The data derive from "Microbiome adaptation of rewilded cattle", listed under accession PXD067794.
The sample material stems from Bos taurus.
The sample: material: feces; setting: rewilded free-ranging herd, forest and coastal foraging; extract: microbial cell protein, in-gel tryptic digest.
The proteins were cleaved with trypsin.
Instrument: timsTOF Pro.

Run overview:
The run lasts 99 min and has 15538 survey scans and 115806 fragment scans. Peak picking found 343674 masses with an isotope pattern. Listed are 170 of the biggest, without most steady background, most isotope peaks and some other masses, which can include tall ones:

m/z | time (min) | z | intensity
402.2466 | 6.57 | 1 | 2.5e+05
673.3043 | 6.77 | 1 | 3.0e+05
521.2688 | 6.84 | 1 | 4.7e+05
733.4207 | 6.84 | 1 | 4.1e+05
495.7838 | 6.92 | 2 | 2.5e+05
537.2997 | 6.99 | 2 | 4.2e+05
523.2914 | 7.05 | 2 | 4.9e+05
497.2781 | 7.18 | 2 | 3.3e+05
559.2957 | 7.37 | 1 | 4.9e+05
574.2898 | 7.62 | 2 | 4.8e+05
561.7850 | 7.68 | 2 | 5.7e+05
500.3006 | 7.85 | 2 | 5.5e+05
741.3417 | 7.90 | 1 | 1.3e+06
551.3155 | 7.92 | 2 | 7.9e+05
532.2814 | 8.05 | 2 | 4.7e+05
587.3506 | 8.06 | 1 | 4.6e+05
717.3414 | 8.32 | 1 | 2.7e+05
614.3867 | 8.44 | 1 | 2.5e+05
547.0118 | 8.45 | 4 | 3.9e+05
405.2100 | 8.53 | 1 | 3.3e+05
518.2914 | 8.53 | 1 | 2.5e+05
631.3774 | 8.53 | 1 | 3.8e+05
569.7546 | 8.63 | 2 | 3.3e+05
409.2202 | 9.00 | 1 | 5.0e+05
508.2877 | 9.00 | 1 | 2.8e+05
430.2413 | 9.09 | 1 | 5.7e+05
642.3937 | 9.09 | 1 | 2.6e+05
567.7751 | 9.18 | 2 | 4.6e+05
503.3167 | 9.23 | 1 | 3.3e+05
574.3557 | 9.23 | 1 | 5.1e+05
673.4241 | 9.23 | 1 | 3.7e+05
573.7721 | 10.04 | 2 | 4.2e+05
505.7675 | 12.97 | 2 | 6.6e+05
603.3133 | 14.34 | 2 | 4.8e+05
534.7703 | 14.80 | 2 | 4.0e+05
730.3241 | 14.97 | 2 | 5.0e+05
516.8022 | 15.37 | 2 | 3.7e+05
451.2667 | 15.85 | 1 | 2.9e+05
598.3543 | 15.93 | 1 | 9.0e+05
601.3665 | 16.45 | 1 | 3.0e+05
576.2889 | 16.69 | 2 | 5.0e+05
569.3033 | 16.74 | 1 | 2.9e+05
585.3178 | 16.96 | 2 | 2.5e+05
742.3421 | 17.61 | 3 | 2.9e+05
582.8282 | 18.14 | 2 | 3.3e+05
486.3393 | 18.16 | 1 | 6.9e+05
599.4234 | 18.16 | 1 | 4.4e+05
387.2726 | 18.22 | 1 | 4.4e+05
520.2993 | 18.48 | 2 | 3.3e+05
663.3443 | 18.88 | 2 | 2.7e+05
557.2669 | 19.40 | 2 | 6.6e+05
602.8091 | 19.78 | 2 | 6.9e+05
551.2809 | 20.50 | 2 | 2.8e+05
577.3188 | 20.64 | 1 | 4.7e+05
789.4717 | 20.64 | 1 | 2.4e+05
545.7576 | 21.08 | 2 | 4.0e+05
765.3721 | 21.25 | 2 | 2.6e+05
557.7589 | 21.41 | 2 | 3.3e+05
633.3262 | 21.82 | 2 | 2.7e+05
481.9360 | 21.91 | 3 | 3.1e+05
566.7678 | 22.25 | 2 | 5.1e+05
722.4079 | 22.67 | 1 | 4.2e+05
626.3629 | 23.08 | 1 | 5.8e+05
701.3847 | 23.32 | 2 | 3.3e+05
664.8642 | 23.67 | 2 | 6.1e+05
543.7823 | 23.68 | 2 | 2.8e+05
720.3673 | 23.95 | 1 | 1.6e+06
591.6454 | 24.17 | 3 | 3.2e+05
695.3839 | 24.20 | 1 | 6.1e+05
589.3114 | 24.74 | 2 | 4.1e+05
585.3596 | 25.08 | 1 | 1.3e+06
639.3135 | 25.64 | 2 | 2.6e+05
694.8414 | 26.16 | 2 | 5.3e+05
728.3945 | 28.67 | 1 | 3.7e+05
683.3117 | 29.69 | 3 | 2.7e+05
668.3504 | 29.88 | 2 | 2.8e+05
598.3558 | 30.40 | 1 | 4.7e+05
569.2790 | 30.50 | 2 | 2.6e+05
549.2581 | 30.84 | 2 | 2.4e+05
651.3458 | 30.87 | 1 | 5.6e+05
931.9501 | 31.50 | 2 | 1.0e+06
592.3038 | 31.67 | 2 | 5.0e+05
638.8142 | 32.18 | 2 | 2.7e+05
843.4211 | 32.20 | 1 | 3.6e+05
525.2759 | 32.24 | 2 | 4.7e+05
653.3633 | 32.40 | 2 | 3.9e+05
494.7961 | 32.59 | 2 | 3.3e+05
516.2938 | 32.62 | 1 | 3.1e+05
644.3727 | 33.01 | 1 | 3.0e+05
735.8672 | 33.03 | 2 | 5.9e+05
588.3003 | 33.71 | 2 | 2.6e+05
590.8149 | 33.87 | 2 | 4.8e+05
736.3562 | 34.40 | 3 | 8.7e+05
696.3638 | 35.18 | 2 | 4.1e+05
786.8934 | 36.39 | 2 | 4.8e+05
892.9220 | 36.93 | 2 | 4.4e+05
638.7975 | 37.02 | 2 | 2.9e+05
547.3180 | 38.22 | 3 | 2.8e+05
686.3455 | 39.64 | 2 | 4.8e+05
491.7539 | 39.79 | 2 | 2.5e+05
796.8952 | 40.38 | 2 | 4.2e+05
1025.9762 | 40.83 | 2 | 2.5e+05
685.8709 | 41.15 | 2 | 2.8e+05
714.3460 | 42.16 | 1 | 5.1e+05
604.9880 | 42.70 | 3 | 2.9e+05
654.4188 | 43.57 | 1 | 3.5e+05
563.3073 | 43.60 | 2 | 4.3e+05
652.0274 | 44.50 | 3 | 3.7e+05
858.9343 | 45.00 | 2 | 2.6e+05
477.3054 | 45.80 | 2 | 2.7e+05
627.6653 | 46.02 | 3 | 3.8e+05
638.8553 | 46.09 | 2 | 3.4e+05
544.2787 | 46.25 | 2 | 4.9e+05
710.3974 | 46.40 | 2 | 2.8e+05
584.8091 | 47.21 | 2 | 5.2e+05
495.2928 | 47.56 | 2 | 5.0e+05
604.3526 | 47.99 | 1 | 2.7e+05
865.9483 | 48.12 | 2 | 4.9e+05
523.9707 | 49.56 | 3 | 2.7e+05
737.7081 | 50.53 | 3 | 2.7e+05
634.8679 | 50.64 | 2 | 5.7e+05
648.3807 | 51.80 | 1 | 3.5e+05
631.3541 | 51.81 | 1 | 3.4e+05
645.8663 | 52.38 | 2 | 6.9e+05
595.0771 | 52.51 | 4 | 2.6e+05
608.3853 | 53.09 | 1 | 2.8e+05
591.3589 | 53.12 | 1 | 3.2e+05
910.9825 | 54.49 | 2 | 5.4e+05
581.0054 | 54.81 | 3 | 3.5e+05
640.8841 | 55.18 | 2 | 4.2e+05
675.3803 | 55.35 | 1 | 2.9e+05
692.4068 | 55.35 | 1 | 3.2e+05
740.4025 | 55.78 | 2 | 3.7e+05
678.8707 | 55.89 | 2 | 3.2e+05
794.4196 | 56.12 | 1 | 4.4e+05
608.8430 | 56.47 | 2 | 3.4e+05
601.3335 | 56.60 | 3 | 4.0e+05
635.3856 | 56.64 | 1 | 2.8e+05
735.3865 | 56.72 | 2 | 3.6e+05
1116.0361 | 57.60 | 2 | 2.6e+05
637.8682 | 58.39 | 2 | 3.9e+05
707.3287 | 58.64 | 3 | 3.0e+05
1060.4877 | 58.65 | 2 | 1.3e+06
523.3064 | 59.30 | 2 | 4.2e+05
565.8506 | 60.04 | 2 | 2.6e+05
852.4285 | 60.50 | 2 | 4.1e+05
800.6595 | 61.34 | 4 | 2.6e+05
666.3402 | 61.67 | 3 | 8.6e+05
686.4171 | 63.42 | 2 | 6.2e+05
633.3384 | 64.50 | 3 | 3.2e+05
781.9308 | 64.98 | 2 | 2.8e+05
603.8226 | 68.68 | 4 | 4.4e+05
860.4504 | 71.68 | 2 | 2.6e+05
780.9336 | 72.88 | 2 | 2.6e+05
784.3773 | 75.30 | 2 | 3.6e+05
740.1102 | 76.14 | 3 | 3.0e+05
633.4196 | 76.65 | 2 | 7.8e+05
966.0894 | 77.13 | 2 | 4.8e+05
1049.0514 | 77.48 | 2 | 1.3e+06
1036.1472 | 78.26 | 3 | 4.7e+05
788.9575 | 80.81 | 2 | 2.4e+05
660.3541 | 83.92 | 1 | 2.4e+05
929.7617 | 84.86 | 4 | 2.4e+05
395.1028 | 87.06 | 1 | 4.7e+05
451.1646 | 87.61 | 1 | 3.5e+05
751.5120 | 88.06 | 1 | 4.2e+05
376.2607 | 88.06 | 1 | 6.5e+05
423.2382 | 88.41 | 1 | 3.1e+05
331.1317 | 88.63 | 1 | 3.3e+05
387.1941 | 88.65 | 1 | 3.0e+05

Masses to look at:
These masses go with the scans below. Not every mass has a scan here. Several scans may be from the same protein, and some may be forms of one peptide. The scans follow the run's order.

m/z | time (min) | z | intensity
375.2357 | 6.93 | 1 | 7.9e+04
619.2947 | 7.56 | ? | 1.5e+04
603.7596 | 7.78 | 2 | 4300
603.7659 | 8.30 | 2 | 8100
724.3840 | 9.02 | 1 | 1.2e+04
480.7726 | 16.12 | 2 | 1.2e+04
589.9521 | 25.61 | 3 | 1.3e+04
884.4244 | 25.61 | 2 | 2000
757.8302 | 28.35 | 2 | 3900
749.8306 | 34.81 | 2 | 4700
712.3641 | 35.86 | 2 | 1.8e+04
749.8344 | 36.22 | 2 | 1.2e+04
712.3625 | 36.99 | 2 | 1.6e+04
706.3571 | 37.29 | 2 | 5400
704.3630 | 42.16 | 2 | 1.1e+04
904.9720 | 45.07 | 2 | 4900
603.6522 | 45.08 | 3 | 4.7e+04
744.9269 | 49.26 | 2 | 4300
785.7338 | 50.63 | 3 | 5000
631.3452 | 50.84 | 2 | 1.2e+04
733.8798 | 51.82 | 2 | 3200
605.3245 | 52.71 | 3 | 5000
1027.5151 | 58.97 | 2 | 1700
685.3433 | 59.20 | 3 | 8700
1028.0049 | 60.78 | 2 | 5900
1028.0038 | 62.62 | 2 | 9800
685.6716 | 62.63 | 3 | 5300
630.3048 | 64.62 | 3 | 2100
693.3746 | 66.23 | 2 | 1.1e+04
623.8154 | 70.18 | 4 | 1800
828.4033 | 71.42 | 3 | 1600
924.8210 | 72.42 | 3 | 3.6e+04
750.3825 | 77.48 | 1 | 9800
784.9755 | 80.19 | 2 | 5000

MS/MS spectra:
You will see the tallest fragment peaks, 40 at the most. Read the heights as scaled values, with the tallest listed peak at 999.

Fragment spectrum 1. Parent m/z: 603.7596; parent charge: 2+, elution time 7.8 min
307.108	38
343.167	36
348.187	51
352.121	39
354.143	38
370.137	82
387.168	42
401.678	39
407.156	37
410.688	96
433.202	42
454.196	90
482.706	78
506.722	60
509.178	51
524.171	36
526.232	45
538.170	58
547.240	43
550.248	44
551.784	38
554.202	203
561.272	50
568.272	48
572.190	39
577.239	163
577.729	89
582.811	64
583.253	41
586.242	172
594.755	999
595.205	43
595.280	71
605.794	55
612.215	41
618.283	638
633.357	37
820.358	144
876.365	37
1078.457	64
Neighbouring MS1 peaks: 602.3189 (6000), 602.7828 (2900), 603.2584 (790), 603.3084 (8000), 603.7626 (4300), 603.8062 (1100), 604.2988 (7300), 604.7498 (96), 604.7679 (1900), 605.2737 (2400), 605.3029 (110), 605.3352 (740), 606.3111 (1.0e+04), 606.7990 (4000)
Assignments:
370.137  b(4)-NH3
387.168  b(4)
401.678  y(6)-H2O^2+
410.688  y(6)^2+
433.202  y(3)
454.196  y(7)^2+
482.706  y(8)^2+
561.272  y(4)
594.755  p-H2O^2+
618.283  y(5)
820.358  y(6)
1078.457  y(9)
Peptide matches:
#1 QNGSW(+15.99)GQEER (90%)

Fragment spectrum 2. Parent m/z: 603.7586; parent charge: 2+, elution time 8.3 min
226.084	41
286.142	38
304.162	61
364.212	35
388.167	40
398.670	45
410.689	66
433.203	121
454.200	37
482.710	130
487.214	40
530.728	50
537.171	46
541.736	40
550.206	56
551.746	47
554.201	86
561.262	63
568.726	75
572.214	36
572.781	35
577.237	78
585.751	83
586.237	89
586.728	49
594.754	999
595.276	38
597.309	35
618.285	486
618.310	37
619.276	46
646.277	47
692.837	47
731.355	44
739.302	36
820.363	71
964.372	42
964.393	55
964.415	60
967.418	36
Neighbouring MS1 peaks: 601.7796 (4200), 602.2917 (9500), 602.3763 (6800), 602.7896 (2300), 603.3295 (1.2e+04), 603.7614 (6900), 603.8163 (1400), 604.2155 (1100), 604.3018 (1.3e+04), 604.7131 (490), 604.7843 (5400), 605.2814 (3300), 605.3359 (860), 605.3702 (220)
Same precursor as scan 1. Shared peaks include that scan's y(3), y(4), y(5), y(6), y(6)^2+, y(7)^2+ and y(8)^2+.
Assignments:
226.084  b(2)-NH3
304.162  y(2)
410.689  y(6)^2+
433.203  y(3)
454.200  y(7)^2+
482.710  y(8)^2+
530.728  y(9)-H2O^2+
561.262  y(4)
572.214  b(5)-NH3
594.754  p-H2O^2+
618.285  y(5)
820.363  y(6)
964.415  y(8)
Peptide matches:
#1 QNGSW(+15.99)GQEER (90%)

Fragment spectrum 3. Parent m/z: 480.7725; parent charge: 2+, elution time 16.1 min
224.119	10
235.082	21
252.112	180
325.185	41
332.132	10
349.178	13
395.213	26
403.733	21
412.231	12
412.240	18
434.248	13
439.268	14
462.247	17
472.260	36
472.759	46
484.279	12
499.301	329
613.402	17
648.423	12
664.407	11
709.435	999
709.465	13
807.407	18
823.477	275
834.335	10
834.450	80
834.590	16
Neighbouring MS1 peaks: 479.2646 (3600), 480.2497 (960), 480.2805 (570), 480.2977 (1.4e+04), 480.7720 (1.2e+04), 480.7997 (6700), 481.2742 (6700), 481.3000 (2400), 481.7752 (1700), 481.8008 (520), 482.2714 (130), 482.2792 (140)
Assignments:
235.082  b(2)-NH3
252.112  b(2)
325.185  NPI internal
332.132  b(3)-NH3
403.733  y(8)-NH3^2+
412.240  y(8)^2+
434.248  a(4)
462.247  b(4)
472.260  p-NH3^2+
499.301  y(5)
709.435  y(7)
823.477  y(8)
Peptide matches:
#1 HNPIPGGLR (70%)

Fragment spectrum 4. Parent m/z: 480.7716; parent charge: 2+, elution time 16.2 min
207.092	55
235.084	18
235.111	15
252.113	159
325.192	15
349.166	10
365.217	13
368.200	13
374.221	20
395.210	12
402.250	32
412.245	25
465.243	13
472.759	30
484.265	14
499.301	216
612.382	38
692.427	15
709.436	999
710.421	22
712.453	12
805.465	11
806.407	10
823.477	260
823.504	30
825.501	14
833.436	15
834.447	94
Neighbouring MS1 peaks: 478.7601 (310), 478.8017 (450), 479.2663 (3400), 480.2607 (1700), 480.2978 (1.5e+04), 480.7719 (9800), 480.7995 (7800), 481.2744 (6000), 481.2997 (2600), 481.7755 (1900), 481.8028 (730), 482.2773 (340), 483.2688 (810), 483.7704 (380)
Assignments:
235.084  b(2)-NH3
252.113  b(2)
325.192  NPI internal
349.166  b(3)
365.217  PIPG internal
402.250  y(4)
412.245  y(8)^2+
499.301  y(5)
612.382  y(6)
709.436  y(7)
823.477  y(8)
Peptide matches:
#1 HNPIPGGLR (99%)

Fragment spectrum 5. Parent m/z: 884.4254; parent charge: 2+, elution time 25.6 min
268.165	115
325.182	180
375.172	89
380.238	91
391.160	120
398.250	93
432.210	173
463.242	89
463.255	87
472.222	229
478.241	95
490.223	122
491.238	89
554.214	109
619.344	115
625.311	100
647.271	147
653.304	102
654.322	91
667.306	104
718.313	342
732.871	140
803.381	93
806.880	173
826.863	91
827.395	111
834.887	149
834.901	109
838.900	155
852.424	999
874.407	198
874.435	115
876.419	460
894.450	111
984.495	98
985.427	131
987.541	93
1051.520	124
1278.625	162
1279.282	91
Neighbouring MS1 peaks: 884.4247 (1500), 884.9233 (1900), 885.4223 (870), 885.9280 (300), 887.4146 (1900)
Assignments:
391.160  b(4)
463.255  SVYI internal
472.222  b(5)-H2O
647.271  y(5)
653.304  b(6)
654.322  y(6)-CH4SO
718.313  y(6)
732.871  y(13)^2+
834.887  y(15)^2+
852.424  p-CH4SO^2+
874.407  y(8)
876.419  b(8)-H2O
894.450  b(8)
985.427  y(9)-NH3
1278.625  y(11)
Peptide matches:
#1 VGM(+15.99)SVYIQGVASEHM(+15.99)K (99%)

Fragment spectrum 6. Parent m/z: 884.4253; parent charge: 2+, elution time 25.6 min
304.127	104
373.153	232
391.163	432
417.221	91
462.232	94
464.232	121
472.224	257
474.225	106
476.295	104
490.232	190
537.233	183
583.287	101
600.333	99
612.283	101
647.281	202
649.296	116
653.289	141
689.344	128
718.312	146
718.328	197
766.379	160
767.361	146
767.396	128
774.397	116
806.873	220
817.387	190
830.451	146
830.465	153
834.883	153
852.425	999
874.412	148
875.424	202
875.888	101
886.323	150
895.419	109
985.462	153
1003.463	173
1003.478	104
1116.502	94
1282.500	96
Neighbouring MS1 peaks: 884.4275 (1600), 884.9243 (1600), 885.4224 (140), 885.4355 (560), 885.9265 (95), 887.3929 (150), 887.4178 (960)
The same precursor as scan 5 and at about the same time. The peaks in common include that scan's b(4), b(6), y(5), y(6), y(8) and y(15)^2+.
Assignments:
304.127  b(3)
373.153  b(4)-H2O
391.163  b(4)
462.232  YIQG internal
472.224  b(5)-H2O
490.232  b(5)
647.281  y(5)
653.289  b(6)
689.344  y(12)^2+
718.312  y(6)
766.379  b(7)
817.387  y(7)
834.883  y(15)^2+
852.425  p-CH4SO^2+
874.412  y(8)
875.424  p-H2O^2+
Peptide matches:
#1 VGM(+15.99)SVYIQGVASEHM(+15.99)K (99%)

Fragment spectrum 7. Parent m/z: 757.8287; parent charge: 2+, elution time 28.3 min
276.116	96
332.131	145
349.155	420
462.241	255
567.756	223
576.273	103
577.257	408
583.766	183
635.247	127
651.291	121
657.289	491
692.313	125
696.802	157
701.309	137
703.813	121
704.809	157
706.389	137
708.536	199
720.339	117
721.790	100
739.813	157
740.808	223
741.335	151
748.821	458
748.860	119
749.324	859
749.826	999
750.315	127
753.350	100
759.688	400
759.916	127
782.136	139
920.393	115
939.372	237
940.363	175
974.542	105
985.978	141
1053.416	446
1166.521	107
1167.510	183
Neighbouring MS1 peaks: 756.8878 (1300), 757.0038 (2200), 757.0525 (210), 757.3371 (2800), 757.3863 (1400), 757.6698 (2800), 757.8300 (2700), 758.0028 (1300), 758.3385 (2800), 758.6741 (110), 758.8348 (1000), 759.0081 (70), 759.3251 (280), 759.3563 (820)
Assignments:
349.155  b(3)
462.241  b(4)
576.273  b(5)
577.257  y(5)
583.766  y(10)^2+
657.289  y(11)^2+
720.339  b(7)
748.821  p-H2O^2+
749.324  p-NH3^2+
749.826  p-NH3^2+ iso1
920.393  b(8)-H2O
939.372  y(8)
1053.416  y(9)
1166.521  y(10)
Peptide matches:
#1 NSFLNGSW(+31.99)GSEER (90%)

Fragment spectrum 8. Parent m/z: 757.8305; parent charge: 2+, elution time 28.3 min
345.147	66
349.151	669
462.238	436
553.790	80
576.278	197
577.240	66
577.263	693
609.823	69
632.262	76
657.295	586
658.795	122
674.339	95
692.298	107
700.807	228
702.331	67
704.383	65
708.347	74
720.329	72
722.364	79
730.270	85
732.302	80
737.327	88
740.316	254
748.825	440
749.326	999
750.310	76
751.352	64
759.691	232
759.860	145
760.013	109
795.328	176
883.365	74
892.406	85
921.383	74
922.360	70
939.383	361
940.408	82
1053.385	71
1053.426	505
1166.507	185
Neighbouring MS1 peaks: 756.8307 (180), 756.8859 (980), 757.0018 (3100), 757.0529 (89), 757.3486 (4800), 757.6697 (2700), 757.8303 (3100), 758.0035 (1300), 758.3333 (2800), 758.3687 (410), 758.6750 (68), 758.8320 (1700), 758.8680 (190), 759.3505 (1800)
Same precursor as scan 7 and at about the same time. The peaks in common include that scan's b(4), b(5), b(7), y(5), y(8), y(9), y(10) and y(11)^2+.
Assignments:
349.151  b(3)
462.238  b(4)
576.278  b(5)
577.263  y(5)
657.295  y(11)^2+
692.298  y(12)-NH3^2+
700.807  y(12)^2+
720.329  b(7)
748.825  p-H2O^2+
795.328  y(6)
921.383  b(8)-NH3
922.360  y(8)-NH3
939.383  y(8)
1053.426  y(9)
1166.507  y(10)
Peptide matches:
#1 NSFLNGSW(+31.99)GSEER (90%)

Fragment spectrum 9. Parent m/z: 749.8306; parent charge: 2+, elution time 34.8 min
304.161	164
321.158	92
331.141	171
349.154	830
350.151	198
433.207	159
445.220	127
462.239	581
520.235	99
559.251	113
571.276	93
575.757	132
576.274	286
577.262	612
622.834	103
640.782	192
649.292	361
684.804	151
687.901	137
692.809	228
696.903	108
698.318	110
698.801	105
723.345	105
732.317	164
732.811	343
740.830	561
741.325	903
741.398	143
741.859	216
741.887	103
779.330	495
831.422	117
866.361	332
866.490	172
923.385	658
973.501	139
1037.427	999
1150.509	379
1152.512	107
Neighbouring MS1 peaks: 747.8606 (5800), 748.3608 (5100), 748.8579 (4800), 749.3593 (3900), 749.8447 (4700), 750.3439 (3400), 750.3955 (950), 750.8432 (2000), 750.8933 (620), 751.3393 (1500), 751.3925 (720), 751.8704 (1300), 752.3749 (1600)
Compared with scan 7, the neutral mass is about 16.00 Da lighter. Recurring here: scan 7's b(3), b(4), b(5) and y(5). Moved by the same mass, divided by the ion's charge: scan 7's y(8) to 923.385, y(9) to 1037.427, y(10) to 1150.509, y(10)^2+ to 575.757, y(11)^2+ to 649.292.
Assignments:
304.161  y(2)
321.158  a(3)
331.141  b(3)-H2O
349.154  b(3)
433.207  y(3)
462.239  b(4)
520.235  y(4)
559.251  b(5)-NH3
575.757  y(10)^2+
576.274  b(5)
577.262  y(5)
640.782  y(11)-NH3^2+
649.292  y(11)^2+
692.809  y(12)^2+
740.830  p-H2O^2+
741.325  p-NH3^2+
779.330  y(6)
866.361  y(7)
923.385  y(8)
1037.427  y(9)
1150.509  y(10)
Peptide matches:
#1 NSFLNGSW(+15.99)GSEER (90%)

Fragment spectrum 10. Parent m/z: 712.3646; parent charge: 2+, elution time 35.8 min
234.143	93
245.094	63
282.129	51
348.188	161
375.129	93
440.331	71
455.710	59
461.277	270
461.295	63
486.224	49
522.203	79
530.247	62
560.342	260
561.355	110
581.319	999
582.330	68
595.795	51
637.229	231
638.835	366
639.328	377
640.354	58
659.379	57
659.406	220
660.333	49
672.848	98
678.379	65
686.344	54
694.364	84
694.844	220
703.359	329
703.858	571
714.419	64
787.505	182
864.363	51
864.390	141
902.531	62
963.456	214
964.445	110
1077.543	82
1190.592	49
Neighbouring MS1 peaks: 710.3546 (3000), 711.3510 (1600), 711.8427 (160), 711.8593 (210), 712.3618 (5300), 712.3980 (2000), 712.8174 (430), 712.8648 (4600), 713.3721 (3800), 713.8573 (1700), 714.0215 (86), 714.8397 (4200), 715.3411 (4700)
Assignments:
234.143  y(2)
245.094  b(2)-H2O
348.188  y(3)
375.129  DGW(+15.99) internal
461.277  y(4)
522.203  b(4)
560.342  y(5)
581.319  y(10)^2+
595.795  b(10)^2+
637.229  b(5)
638.835  y(11)^2+
659.406  y(6)
703.359  p-H2O^2+
703.858  p-NH3^2+
787.505  y(7)
864.390  b(7)
902.531  y(8)
963.456  b(8)
1190.592  b(10)
Peptide matches:
#1 FDGW(+15.99)DKVVLNSK (75%)

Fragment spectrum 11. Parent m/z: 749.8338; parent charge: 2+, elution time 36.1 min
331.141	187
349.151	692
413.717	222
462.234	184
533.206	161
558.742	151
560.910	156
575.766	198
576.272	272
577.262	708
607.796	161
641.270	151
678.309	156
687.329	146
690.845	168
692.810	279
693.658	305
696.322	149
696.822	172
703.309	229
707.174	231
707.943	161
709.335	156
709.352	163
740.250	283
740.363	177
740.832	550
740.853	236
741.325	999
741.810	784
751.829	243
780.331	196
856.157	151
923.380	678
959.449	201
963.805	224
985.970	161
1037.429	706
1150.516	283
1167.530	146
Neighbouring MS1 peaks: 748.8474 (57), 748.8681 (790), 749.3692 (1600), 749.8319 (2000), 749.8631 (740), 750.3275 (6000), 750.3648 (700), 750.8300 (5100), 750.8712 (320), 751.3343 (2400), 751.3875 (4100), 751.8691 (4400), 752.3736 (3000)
Assignments:
331.141  b(3)-H2O
349.151  b(3)
462.234  b(4)
575.766  y(10)^2+
576.272  b(5)
577.262  y(5)
692.810  y(12)^2+
703.309  b(7)-NH3
740.832  p-H2O^2+
741.325  p-NH3^2+
923.380  y(8)
1037.429  y(9)
1150.516  y(10)
Peptide matches:
#1 NSFLNGSW(+15.99)GSEER (40%)

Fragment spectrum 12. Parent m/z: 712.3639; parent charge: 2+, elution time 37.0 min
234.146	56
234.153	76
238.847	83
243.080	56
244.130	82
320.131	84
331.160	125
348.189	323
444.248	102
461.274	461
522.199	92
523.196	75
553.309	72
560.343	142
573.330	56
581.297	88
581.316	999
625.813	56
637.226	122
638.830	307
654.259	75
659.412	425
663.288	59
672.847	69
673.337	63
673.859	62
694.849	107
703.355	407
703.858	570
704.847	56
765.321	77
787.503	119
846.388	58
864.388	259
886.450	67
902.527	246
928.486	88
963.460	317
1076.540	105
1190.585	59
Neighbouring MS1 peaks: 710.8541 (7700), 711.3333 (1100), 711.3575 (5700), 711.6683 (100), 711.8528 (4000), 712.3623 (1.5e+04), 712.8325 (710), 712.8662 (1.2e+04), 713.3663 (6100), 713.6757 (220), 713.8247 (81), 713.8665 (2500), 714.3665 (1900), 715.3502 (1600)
Assignments:
234.146  y(2)
244.130  DK internal
331.160  y(3)-NH3
348.189  y(3)
444.248  y(4)-NH3
461.274  y(4)
522.199  b(4)
560.343  y(5)
581.316  y(10)^2+
637.226  b(5)
638.830  y(11)^2+
659.412  y(6)
703.355  p-H2O^2+
703.858  p-NH3^2+
765.321  b(6)
787.503  y(7)
846.388  b(7)-H2O
864.388  b(7)
902.527  y(8)
963.460  b(8)
1076.540  b(9)
1190.585  b(10)
Peptide matches:
#1 FDGW(+15.99)DKVVLNSK (75%)

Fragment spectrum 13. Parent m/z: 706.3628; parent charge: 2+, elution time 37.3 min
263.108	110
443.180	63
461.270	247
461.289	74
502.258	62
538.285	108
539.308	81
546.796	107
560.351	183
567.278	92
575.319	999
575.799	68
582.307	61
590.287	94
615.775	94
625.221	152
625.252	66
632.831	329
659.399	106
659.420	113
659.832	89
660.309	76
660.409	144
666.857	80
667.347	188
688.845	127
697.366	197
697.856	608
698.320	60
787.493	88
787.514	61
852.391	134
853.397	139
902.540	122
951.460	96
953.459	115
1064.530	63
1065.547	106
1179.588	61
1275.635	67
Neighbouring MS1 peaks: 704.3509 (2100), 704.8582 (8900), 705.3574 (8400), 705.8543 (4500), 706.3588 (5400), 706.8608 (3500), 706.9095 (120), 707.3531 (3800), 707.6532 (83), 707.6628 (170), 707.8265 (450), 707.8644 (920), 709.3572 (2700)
Assignments:
263.108  b(2)
461.270  y(4)
538.285  y(9)-NH3^2+
546.796  y(9)^2+
560.351  y(5)
575.319  y(10)^2+
625.221  b(5)
632.831  y(11)^2+
659.399  y(6)
697.366  p-H2O^2+
697.856  p-NH3^2+
787.514  y(7)
852.391  b(7)
853.397  b(7) iso1
902.540  y(8)
951.460  b(8)
1064.530  b(9)
Peptide matches:
#1 FDGW(+3.99)DKVVLNSK (90%)

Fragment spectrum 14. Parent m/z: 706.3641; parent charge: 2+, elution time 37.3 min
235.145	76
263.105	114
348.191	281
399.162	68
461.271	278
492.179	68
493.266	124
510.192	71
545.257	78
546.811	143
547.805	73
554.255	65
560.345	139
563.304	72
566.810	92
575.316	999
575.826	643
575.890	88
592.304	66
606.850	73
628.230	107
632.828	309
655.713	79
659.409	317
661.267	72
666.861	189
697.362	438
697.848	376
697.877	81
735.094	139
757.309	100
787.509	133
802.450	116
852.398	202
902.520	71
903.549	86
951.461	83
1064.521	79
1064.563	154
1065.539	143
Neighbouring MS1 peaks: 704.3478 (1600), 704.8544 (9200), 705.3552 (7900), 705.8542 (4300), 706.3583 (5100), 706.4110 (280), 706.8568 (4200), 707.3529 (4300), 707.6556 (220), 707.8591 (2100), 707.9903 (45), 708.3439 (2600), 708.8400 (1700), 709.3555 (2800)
The same precursor as scan 13 and at about the same time. Recurring here: that scan's b(9), y(4), y(5), y(6), y(7), y(8), y(10)^2+ and y(11)^2+.
Assignments:
263.105  b(2)
348.191  y(3)
461.271  y(4)
492.179  b(4)-H2O
510.192  b(4)
546.811  y(9)^2+
560.345  y(5)
566.810  y(10)-NH3^2+
575.316  y(10)^2+
632.828  y(11)^2+
659.409  y(6)
697.362  p-H2O^2+
697.848  p-NH3^2+
787.509  y(7)
852.398  b(7)
902.520  y(8)
951.461  b(8)
1064.521  b(9)
Peptide matches:
#1 FDGW(+3.99)DKVVLNSK (90%)

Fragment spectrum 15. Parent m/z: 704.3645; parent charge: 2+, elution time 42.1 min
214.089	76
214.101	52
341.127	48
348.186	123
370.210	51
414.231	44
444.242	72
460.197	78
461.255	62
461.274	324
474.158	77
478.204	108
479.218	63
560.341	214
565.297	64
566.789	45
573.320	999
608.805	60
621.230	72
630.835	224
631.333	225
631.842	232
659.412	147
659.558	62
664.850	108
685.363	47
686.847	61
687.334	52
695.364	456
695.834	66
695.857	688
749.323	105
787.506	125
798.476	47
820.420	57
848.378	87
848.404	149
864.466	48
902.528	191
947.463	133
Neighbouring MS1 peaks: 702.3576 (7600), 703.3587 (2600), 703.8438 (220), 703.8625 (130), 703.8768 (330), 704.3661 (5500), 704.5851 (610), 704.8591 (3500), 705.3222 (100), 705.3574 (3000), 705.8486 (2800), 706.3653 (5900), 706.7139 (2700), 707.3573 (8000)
Relative to scan 13, this peptide measures about 4.00 Da lighter. Recurring here: scan 13's y(4), y(5), y(6), y(7) and y(8). Shifted by that mass, divided by the ion's charge: scan 13's b(5) to 621.230, b(7) to 848.404, b(8) to 947.463, y(10)^2+ to 573.320, y(11)^2+ to 630.835.
Assignments:
348.186  y(3)
444.242  y(4)-NH3
461.274  y(4)
560.341  y(5)
573.320  y(10)^2+
621.230  b(5)
630.835  y(11)^2+
631.333  y(11)^2+ iso1
659.412  y(6)
695.364  p-H2O^2+
695.857  p-NH3^2+
749.323  b(6)
787.506  y(7)
848.404  b(7)
902.528  y(8)
947.463  b(8)
Peptide matches:
#1 FDGWDKVVLNSK (99%)

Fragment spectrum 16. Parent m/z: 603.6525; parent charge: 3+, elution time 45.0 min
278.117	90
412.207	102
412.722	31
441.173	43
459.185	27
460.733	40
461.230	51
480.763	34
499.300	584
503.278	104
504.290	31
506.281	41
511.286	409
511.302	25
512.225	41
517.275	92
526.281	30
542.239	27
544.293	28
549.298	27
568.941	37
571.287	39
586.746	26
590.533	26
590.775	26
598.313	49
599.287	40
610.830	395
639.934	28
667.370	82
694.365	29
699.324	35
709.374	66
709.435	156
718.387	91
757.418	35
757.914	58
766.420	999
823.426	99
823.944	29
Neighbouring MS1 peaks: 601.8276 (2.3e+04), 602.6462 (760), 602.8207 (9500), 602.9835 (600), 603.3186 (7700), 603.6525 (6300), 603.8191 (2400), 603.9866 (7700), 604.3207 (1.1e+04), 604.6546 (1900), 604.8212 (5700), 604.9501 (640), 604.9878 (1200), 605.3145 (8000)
Assignments:
278.117  b(2)
459.185  b(4)-NH3
499.300  y(5)
511.286  y(14)^3+
512.225  PYHN internal
549.298  y(15)^3+
571.287  b(5)-H2O
590.775  b(10)-NH3^2+
599.287  b(10)^2+
610.830  y(11)^2+
667.370  y(12)^2+
709.374  y(13)-NH3^2+
709.435  y(7)
757.418  y(14)-H2O^2+
757.914  y(14)-NH3^2+
766.420  y(14)^2+
Peptide matches:
#1 YNPTLPYHNPIPGGLR (90%)

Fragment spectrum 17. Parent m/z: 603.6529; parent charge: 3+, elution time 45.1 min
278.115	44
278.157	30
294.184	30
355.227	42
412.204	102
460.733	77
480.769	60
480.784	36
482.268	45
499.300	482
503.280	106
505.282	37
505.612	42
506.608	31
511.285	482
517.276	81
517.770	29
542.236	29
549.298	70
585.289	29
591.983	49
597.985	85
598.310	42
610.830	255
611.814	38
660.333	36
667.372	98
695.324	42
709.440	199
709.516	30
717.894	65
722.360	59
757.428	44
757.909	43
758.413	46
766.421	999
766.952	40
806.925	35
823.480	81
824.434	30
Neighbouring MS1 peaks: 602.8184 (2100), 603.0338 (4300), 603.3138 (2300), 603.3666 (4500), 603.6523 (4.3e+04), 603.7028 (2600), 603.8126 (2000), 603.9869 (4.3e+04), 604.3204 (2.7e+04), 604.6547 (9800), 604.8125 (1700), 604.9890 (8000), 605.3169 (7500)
The same precursor as scan 16 and at about the same time. Shared peaks include that scan's b(2), y(5), y(7), y(11)^2+, y(12)^2+, y(14)^2+, y(14)^3+ and y(15)^3+.
Assignments:
278.115  b(2)
355.227  y(7)^2+
480.769  y(9)^2+
482.268  y(5)-NH3
499.300  y(5)
511.285  y(14)^3+
549.298  y(15)^3+
597.985  p-NH3^3+
610.830  y(11)^2+
667.372  y(12)^2+
709.440  y(7)
717.894  y(13)^2+
722.360  PYHNPI internal
757.428  y(14)-H2O^2+
757.909  y(14)-NH3^2+
758.413  y(14)-NH3^2+ iso1
766.421  y(14)^2+
823.480  y(8)
Peptide matches:
#1 YNPTLPYHNPIPGGLR (99%)

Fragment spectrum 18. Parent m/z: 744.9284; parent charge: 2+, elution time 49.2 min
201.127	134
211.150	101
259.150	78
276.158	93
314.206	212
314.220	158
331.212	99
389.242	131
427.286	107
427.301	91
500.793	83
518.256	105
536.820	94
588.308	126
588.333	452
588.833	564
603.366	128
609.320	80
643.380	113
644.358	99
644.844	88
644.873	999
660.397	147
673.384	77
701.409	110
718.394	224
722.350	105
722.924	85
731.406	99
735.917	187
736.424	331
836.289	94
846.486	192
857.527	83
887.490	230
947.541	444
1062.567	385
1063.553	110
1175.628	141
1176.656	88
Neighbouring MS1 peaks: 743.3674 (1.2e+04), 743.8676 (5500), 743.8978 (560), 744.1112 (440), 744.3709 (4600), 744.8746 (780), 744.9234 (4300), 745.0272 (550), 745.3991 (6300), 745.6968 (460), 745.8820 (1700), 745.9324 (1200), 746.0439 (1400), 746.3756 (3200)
Assignments:
201.127  b(2)
276.158  y(2)
314.206  b(3)
389.242  y(3)
427.286  b(4)
588.333  y(10)^2+
588.833  y(10)^2+ iso1
603.366  y(5)
644.873  y(11)^2+
701.409  y(12)^2+
718.394  y(6)
735.917  p-H2O^2+
736.424  p-NH3^2+
846.486  y(7)
947.541  y(8)
1062.567  y(9)
1175.628  y(10)
Peptide matches:
#1 SLILDTKDLTIEK (99%)

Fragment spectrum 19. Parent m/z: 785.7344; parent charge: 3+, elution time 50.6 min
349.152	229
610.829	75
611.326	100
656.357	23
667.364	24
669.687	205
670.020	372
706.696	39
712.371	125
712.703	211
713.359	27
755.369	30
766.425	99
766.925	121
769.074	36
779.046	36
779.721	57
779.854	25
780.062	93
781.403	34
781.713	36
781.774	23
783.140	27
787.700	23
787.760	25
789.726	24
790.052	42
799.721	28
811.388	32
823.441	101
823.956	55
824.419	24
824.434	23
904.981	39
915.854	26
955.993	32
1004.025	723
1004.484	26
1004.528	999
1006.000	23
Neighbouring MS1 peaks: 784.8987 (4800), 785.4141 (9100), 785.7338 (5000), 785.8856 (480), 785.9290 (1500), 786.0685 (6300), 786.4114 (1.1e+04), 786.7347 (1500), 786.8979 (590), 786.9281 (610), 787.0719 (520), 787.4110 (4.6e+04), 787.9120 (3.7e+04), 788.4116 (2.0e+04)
Against scan 17, this peptide measures about 546.24 Da heavier. Recurring here: that scan's y(11)^2+, y(12)^2+ and y(14)^2+.
Assignments:
349.152  b(3)
610.829  y(11)^2+
611.326  y(11)^2+ iso1
667.364  y(12)^2+
669.687  y(18)^3+
670.020  y(18)^3+ iso1
712.371  y(19)^3+
712.703  y(19)^3+ iso1
766.425  y(14)^2+
766.925  y(14)^2+ iso1
779.721  p-H2O^3+
780.062  p-NH3^3+
823.441  y(15)^2+
904.981  y(16)^2+
1004.025  y(18)^2+
1004.528  y(18)^2+ iso1
1006.000  b(18)^2+
Peptide matches:
#1 GYQPTYNPTLPYHNPIPGGLR (85%)

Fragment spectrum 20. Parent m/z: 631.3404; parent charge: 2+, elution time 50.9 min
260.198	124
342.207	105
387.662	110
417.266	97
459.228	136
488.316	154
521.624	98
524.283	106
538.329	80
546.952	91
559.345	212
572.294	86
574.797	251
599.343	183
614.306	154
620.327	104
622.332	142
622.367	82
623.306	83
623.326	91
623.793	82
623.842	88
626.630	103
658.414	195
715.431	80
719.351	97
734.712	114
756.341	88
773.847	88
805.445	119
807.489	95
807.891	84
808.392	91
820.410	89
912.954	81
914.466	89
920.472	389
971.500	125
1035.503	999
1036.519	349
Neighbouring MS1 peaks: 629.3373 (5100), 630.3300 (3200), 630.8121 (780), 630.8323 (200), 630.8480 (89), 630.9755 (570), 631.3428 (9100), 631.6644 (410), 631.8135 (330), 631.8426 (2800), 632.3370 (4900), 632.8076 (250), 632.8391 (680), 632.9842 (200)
Assignments:
260.198  y(2)
342.207  b(3)
488.316  y(4)
559.345  y(5)
574.797  y(10)^2+
599.343  p-CH4SO^2+
622.332  p-H2O^2+
658.414  y(6)
805.445  y(7)
920.472  y(8)
971.500  y(9)-CH4SO
1035.503  y(9)
Peptide matches:
#1 LIDDM(+15.99)VAQ(+0.98)VLK (95%)

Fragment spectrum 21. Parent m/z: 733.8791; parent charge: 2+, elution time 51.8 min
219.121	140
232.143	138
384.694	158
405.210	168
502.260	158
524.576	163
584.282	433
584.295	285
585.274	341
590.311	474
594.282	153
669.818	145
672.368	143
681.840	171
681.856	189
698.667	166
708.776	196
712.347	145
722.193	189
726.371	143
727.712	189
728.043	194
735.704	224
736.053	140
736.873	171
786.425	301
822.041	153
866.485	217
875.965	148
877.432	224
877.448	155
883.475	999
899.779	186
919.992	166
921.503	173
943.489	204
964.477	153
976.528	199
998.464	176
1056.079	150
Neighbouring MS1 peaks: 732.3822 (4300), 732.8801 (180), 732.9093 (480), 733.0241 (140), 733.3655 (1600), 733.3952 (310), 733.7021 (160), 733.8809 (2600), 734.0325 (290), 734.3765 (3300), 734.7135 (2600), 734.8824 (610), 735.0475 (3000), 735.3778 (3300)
Assignments:
232.143  y(2)
584.282  b(6)
590.311  y(5)
786.425  y(7)
877.448  b(9)
883.475  y(8)
Peptide matches:
#1 GPPAFNPPVPFNGR (55%)

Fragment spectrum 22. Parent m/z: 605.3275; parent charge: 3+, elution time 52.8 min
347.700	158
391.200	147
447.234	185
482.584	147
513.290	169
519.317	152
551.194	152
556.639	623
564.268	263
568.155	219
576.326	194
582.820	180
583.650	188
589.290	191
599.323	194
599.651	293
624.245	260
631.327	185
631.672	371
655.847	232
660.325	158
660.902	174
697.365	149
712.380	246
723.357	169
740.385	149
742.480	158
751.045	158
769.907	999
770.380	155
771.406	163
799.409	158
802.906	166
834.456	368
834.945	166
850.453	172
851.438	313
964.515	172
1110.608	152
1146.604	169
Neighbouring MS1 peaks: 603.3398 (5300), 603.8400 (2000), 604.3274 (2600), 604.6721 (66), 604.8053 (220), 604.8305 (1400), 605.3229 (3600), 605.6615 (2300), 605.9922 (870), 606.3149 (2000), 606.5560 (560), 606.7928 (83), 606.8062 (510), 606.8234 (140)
Assignments:
391.200  b(3)
447.234  y(3)
599.323  p-H2O^3+
599.651  p-NH3^3+
655.847  y(10)^2+
712.380  y(11)^2+
769.907  y(12)^2+
850.453  b(7)
851.438  y(6)
964.515  y(7)
1110.608  b(9)
1146.604  y(9)-NH3
Peptide matches:
#1 FKDIFQAIFEKHYK (99%)

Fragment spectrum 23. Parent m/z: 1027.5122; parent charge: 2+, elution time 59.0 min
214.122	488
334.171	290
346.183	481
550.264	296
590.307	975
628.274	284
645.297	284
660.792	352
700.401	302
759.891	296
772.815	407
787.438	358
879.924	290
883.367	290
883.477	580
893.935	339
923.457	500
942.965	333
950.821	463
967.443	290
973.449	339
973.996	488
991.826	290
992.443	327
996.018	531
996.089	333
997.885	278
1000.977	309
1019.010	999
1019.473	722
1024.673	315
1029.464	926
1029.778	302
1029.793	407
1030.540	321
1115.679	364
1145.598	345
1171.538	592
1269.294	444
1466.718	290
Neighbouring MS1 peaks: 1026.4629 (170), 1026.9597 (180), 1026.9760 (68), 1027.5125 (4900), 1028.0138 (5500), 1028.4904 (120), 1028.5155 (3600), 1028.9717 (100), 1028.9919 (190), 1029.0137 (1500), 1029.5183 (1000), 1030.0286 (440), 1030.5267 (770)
Assignments:
346.183  y(3)
590.307  y(5)
645.297  b(6)
883.477  y(8)
1019.010  p-NH3^2+
1171.538  b(11)
Peptide matches:
#1 LPTM(+15.99)EGPPAFNPPVPFNGR (60%)

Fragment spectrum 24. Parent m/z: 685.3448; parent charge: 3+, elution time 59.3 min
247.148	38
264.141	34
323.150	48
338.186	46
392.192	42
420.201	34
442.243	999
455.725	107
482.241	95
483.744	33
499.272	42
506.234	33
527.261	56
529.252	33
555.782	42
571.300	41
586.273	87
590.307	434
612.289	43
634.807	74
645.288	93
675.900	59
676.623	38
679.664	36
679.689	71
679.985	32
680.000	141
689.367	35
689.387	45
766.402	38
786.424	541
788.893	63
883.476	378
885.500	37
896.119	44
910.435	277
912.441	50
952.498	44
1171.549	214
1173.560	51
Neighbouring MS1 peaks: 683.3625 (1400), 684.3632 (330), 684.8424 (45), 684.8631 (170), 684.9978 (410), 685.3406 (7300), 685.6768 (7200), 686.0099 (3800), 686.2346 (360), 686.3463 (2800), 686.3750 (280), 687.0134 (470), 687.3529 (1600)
Assignments:
442.243  y(8)^2+
499.272  y(9)^2+
527.261  PPAFN internal
590.307  y(5)
645.288  b(6)
679.664  p-NH3^3+
689.367  y(6)
786.424  y(7)
883.476  y(8)
910.435  b(9)
1171.549  b(11)
Peptide matches:
#1 LPTM(+15.99)EGPPAFNPPVPFNGR (90%)

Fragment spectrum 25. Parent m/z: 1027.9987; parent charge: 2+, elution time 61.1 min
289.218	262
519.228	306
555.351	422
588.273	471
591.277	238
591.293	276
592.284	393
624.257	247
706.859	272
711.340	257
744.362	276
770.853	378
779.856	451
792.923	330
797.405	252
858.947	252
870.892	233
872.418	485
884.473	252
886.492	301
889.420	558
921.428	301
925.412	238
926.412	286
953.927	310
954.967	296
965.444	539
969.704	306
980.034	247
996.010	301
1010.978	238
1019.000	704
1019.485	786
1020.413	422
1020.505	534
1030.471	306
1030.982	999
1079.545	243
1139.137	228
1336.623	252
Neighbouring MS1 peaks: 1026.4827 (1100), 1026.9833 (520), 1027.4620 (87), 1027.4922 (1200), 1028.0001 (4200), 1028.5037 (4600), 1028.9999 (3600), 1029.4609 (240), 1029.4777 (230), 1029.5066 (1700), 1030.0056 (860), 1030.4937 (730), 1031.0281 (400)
Assignments: -
Peptide matches: unknown

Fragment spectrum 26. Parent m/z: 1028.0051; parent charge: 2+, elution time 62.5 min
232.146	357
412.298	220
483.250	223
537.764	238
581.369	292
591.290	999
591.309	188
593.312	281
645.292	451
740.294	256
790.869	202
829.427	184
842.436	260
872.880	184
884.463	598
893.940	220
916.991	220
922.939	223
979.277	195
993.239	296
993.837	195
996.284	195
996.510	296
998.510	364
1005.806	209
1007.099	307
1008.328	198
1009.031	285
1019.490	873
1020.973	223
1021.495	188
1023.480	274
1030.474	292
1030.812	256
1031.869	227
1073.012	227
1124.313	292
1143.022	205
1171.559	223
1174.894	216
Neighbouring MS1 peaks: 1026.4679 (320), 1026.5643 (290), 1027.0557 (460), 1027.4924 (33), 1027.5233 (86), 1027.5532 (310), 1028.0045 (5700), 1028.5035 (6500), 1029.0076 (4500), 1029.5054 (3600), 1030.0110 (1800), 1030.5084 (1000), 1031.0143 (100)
Against scan 24, the neutral mass is about 0.98 Da heavier. The peaks in common include that scan's b(6) and b(11). Moved by the same mass: that scan's y(5) to 591.290, y(8) to 884.463.
Assignments:
591.290  y(5)
645.292  b(6)
884.463  y(8)
922.939  y(17)^2+
998.510  y(9)
1019.490  p-NH3^2+
1171.559  b(11)
Peptide matches:
#1 LPTM(+15.99)EGPPAFNPPVPFN(+0.98)GR (85%)

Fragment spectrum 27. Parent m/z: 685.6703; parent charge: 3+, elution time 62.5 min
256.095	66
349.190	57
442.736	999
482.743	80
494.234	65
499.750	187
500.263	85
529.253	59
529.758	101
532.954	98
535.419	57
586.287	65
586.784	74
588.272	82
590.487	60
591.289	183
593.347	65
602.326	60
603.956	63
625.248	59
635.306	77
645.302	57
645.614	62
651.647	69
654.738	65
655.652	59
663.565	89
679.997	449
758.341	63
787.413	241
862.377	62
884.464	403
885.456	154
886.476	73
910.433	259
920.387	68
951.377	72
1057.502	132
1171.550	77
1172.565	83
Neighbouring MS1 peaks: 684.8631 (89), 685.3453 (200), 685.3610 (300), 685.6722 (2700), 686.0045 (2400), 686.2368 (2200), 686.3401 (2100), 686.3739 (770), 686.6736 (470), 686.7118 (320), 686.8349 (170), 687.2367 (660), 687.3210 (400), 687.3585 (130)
The same neutral mass as scan 26, at another charge and at about the same time. Shared peaks include that scan's b(6), b(11), y(5) and y(8).
Assignments:
442.736  y(8)^2+
494.234  y(4)
499.750  y(9)^2+
588.272  b(5)
591.289  y(5)
645.302  b(6)
679.997  p-NH3^3+
787.413  y(7)
884.464  y(8)
910.433  b(9)
1057.502  b(10)
1171.550  b(11)
Peptide matches:
#1 LPTM(+15.99)EGPPAFNPPVPFN(+0.98)GR (80%)
#2 LP(+15.99)TMEGPPAFNPPVPFN(+0.98)GR (5%)
Same sequence; the site is what is uncertain.

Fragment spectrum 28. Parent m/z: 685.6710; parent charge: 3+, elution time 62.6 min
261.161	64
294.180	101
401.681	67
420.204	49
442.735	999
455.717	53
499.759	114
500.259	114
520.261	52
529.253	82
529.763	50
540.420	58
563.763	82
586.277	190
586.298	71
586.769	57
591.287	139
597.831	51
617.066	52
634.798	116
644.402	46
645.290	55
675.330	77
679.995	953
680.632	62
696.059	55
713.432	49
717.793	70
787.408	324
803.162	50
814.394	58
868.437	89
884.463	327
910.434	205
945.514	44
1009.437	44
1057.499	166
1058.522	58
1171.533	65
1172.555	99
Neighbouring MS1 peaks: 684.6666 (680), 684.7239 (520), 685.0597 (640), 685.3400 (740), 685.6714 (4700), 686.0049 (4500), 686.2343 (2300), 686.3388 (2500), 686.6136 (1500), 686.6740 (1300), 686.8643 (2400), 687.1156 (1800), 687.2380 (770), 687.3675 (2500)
Same neutral mass as scan 26, in a different charge state and at about the same time. The peaks in common include that scan's b(6), y(5) and y(8).
Assignments:
294.180  b(3)-H2O
442.735  y(8)^2+
499.759  y(9)^2+
500.259  y(9)^2+ iso1
591.287  y(5)
645.290  b(6)
679.995  p-NH3^3+
787.408  y(7)
884.463  y(8)
910.434  b(9)
1057.499  b(10)
1171.533  b(11)
Peptide matches:
#1 LPTM(+15.99)EGPPAFNPPVPFN(+0.98)GR (80%)

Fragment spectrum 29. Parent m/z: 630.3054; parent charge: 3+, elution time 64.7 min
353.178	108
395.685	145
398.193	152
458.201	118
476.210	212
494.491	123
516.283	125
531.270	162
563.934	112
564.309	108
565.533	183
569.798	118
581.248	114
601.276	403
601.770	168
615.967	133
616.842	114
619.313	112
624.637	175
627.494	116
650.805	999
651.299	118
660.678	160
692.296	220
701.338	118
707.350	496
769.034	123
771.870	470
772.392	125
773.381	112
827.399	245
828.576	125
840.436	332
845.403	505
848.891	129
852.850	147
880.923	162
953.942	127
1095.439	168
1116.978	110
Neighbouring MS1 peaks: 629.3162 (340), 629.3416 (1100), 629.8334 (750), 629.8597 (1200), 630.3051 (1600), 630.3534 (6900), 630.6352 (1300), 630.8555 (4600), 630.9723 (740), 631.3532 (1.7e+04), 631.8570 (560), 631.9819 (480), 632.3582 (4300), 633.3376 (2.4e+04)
Assignments:
395.685  y(6)-H2O^2+
458.201  b(5)-H2O
476.210  b(5)
601.276  y(9)^2+
650.805  y(10)^2+
707.350  y(11)^2+
771.870  y(12)^2+
845.403  y(13)^2+
880.923  y(14)^2+
Peptide matches:
#1 GAAFELVFM(+15.99)VM(+15.99)TEHFK (90%)

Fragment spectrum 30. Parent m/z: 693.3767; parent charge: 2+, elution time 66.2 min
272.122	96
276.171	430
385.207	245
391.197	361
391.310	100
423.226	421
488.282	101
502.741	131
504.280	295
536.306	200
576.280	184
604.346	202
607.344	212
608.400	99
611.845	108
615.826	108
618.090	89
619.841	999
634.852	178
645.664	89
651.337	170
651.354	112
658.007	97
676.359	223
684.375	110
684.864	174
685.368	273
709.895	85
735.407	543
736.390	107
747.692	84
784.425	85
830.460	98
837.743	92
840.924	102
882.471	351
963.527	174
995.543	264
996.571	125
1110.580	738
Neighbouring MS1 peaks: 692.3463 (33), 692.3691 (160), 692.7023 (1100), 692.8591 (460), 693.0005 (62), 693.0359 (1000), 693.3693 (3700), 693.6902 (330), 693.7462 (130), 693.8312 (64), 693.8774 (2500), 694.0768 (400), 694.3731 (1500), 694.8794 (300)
Compared with scan 22, this peptide measures about 428.22 Da lighter. The peaks in common include scan 22's b(3). Moved by the same mass: scan 22's y(6) to 423.226 (y(3) here), y(7) to 536.306 (y(4) here).
Assignments:
276.171  b(2)
391.197  b(3)
423.226  y(3)
504.280  b(4)
536.306  y(4)
607.344  y(5)
619.841  y(10)^2+
651.354  b(5)
684.375  p-H2O^2+
684.864  p-NH3^2+
685.368  p-NH3^2+ iso1
735.407  y(6)
882.471  y(7)
963.527  b(8)
Peptide matches:
#1 FKDIFQAIFEK (99%)

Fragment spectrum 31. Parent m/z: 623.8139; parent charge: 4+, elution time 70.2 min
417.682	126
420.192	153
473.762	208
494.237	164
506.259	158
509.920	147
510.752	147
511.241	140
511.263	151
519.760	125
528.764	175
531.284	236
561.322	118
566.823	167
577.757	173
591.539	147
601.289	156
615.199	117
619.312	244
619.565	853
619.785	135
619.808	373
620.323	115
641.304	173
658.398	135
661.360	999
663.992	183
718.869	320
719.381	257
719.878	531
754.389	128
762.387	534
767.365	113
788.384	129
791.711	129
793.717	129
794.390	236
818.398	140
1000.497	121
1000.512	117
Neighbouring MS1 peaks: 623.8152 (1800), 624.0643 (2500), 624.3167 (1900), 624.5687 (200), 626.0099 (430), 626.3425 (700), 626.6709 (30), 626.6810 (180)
Assignments:
473.762  y(8)^2+
494.237  b(4)
519.760  b(9)-H2O^2+
528.764  b(9)^2+
531.284  y(9)^2+
577.757  b(10)-NH3^2+
619.312  p-H2O^4+
619.565  p-NH3^4+
641.304  b(5)
661.360  y(11)^2+
718.869  y(12)^2+
754.389  b(6)
762.387  y(13)^2+
793.717  y(20)^3+
Peptide matches:
#1 LNEHFLNTSDFLDTIKSNLDR (90%)

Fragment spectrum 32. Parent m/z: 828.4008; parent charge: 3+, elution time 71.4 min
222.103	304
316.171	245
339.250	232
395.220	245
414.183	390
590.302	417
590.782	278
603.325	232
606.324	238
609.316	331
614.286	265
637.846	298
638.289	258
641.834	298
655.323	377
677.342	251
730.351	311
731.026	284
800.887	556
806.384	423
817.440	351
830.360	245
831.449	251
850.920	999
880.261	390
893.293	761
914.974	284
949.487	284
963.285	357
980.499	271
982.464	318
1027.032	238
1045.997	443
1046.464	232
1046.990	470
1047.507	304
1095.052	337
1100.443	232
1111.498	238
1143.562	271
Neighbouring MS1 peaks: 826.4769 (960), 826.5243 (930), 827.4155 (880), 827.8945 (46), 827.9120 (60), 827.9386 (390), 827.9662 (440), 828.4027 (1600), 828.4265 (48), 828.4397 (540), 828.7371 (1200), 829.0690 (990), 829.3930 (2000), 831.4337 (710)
Assignments:
638.289  b(5)-NH3
655.323  b(5)
730.351  y(20)^3+
800.887  y(15)^2+
Peptide matches:
#1 FFVNFEVGQGQGADVAFHFNPR (60%)

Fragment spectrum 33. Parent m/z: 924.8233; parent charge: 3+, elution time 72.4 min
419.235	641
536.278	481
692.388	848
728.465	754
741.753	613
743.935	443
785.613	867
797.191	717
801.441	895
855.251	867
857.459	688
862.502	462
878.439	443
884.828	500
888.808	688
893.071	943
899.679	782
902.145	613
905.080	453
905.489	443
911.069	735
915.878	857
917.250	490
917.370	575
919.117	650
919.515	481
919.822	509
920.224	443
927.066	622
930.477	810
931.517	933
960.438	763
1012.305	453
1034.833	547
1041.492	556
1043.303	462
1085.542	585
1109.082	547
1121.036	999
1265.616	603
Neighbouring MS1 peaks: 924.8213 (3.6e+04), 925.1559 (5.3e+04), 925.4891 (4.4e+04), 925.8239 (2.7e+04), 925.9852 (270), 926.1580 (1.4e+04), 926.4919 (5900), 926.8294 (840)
Assignments: -
Peptide matches: none found

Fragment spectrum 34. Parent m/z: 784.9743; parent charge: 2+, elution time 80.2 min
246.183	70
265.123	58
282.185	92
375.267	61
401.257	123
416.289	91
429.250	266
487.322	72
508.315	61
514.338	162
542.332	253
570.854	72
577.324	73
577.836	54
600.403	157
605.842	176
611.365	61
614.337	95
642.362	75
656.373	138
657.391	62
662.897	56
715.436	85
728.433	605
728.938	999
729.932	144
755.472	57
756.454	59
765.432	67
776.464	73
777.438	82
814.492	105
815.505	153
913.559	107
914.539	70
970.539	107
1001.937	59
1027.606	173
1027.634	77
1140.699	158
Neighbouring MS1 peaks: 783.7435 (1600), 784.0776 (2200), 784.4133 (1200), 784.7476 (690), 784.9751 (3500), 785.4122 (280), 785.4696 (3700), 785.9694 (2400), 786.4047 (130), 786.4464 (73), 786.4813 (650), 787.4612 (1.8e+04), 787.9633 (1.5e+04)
Assignments:
246.183  y(2)
282.185  b(3)
401.257  a(4)
416.289  y(4)
429.250  b(4)
487.322  y(5)
514.338  a(5)
542.332  b(5)
570.854  y(11)^2+
600.403  y(6)
642.362  PAFLNV internal
656.373  b(6)
715.436  y(7)
728.433  y(14)^2+
728.938  y(14)^2+ iso1
776.464  p-NH3^2+
814.492  y(8)
913.559  y(9)
1027.606  y(10)
1140.699  y(11)
Peptide matches:
#1 IPAFLNVVDIAGLVK (99%)

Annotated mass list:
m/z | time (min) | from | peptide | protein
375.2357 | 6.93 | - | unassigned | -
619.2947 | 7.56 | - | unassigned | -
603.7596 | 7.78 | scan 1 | QNGSW(+15.99)GQEER | LGALS4
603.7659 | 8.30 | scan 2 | QNGSW(+15.99)GQEER | LGALS4
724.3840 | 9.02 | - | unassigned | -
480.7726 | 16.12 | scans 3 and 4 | HNPIPGGLR | LGALS4
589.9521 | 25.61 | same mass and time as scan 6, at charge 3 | VGM(+15.99)SVYIQGVASEHM(+15.99)K | LGALS4
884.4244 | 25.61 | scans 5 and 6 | VGM(+15.99)SVYIQGVASEHM(+15.99)K | LGALS4
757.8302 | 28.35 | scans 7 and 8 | NSFLNGSW(+31.99)GSEER | LGALS4
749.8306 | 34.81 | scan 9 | NSFLNGSW(+15.99)GSEER | LGALS4
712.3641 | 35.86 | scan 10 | FDGW(+15.99)DKVVLNSK (uncertain) | LGALS4, if the peptide is right
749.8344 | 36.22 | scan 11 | NSFLNGSW(+15.99)GSEER (only a guess) | LGALS4, if the peptide is right
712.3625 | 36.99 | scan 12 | FDGW(+15.99)DKVVLNSK (uncertain) | LGALS4, if the peptide is right
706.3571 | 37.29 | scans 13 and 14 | FDGW(+3.99)DKVVLNSK | LGALS4
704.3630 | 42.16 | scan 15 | FDGWDKVVLNSK | LGALS4
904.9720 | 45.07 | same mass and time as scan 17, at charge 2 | YNPTLPYHNPIPGGLR | LGALS4
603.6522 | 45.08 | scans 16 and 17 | YNPTLPYHNPIPGGLR | LGALS4
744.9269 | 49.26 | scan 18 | SLILDTKDLTIEK | LTA4H
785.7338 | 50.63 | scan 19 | GYQPTYNPTLPYHNPIPGGLR | LGALS4
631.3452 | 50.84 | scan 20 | LIDDM(+15.99)VAQ(+0.98)VLK | IDH2
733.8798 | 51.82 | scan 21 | GPPAFNPPVPFNGR (uncertain) | LGALS4, if the peptide is right
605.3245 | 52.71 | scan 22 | FKDIFQAIFEKHYK | IDH2
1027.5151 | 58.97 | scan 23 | LPTM(+15.99)EGPPAFNPPVPFNGR (uncertain) | LGALS4, if the peptide is right
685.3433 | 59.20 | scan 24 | LPTM(+15.99)EGPPAFNPPVPFNGR | LGALS4
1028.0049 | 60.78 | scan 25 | unassigned | -
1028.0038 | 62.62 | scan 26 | LPTM(+15.99)EGPPAFNPPVPFN(+0.98)GR | LGALS4
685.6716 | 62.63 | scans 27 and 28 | LPTM(+15.99)EGPPAFNPPVPFN(+0.98)GR (site uncertain) | LGALS4
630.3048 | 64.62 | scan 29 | GAAFELVFM(+15.99)VM(+15.99)TEHFK | LGALS4
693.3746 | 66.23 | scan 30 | FKDIFQAIFEK | IDH2
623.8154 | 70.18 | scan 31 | LNEHFLNTSDFLDTIKSNLDR | IDH2
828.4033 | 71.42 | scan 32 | FFVNFEVGQGQGADVAFHFNPR (uncertain) | LGALS4, if the peptide is right
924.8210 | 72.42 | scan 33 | unassigned | -
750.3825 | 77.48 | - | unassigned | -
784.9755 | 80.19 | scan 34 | IPAFLNVVDIAGLVK | OLA1

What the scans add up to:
- Scans 1, 2, 4, 5, 6, 7, 8, 9, 13, 14, 15, 16, 17, 19, 24, 26, 27 and 29: 9 peptides of Galectin-4 (LGALS4, Q3T0D6). These scans cover residues 8-44, 68-89, 98-113, 188-206 and 258-270 of its 332 residues. Scans 3, 10, 11, 12, 21, 23, 28 and 32 may belong here too.
- Scans 20, 22, 30 and 31: 4 peptides of Isocitrate dehydrogenase [NADP], mitochondrial (IDH2, Q04467). These scans cover residues 262-275, 289-299 and 427-447 of its 452 residues.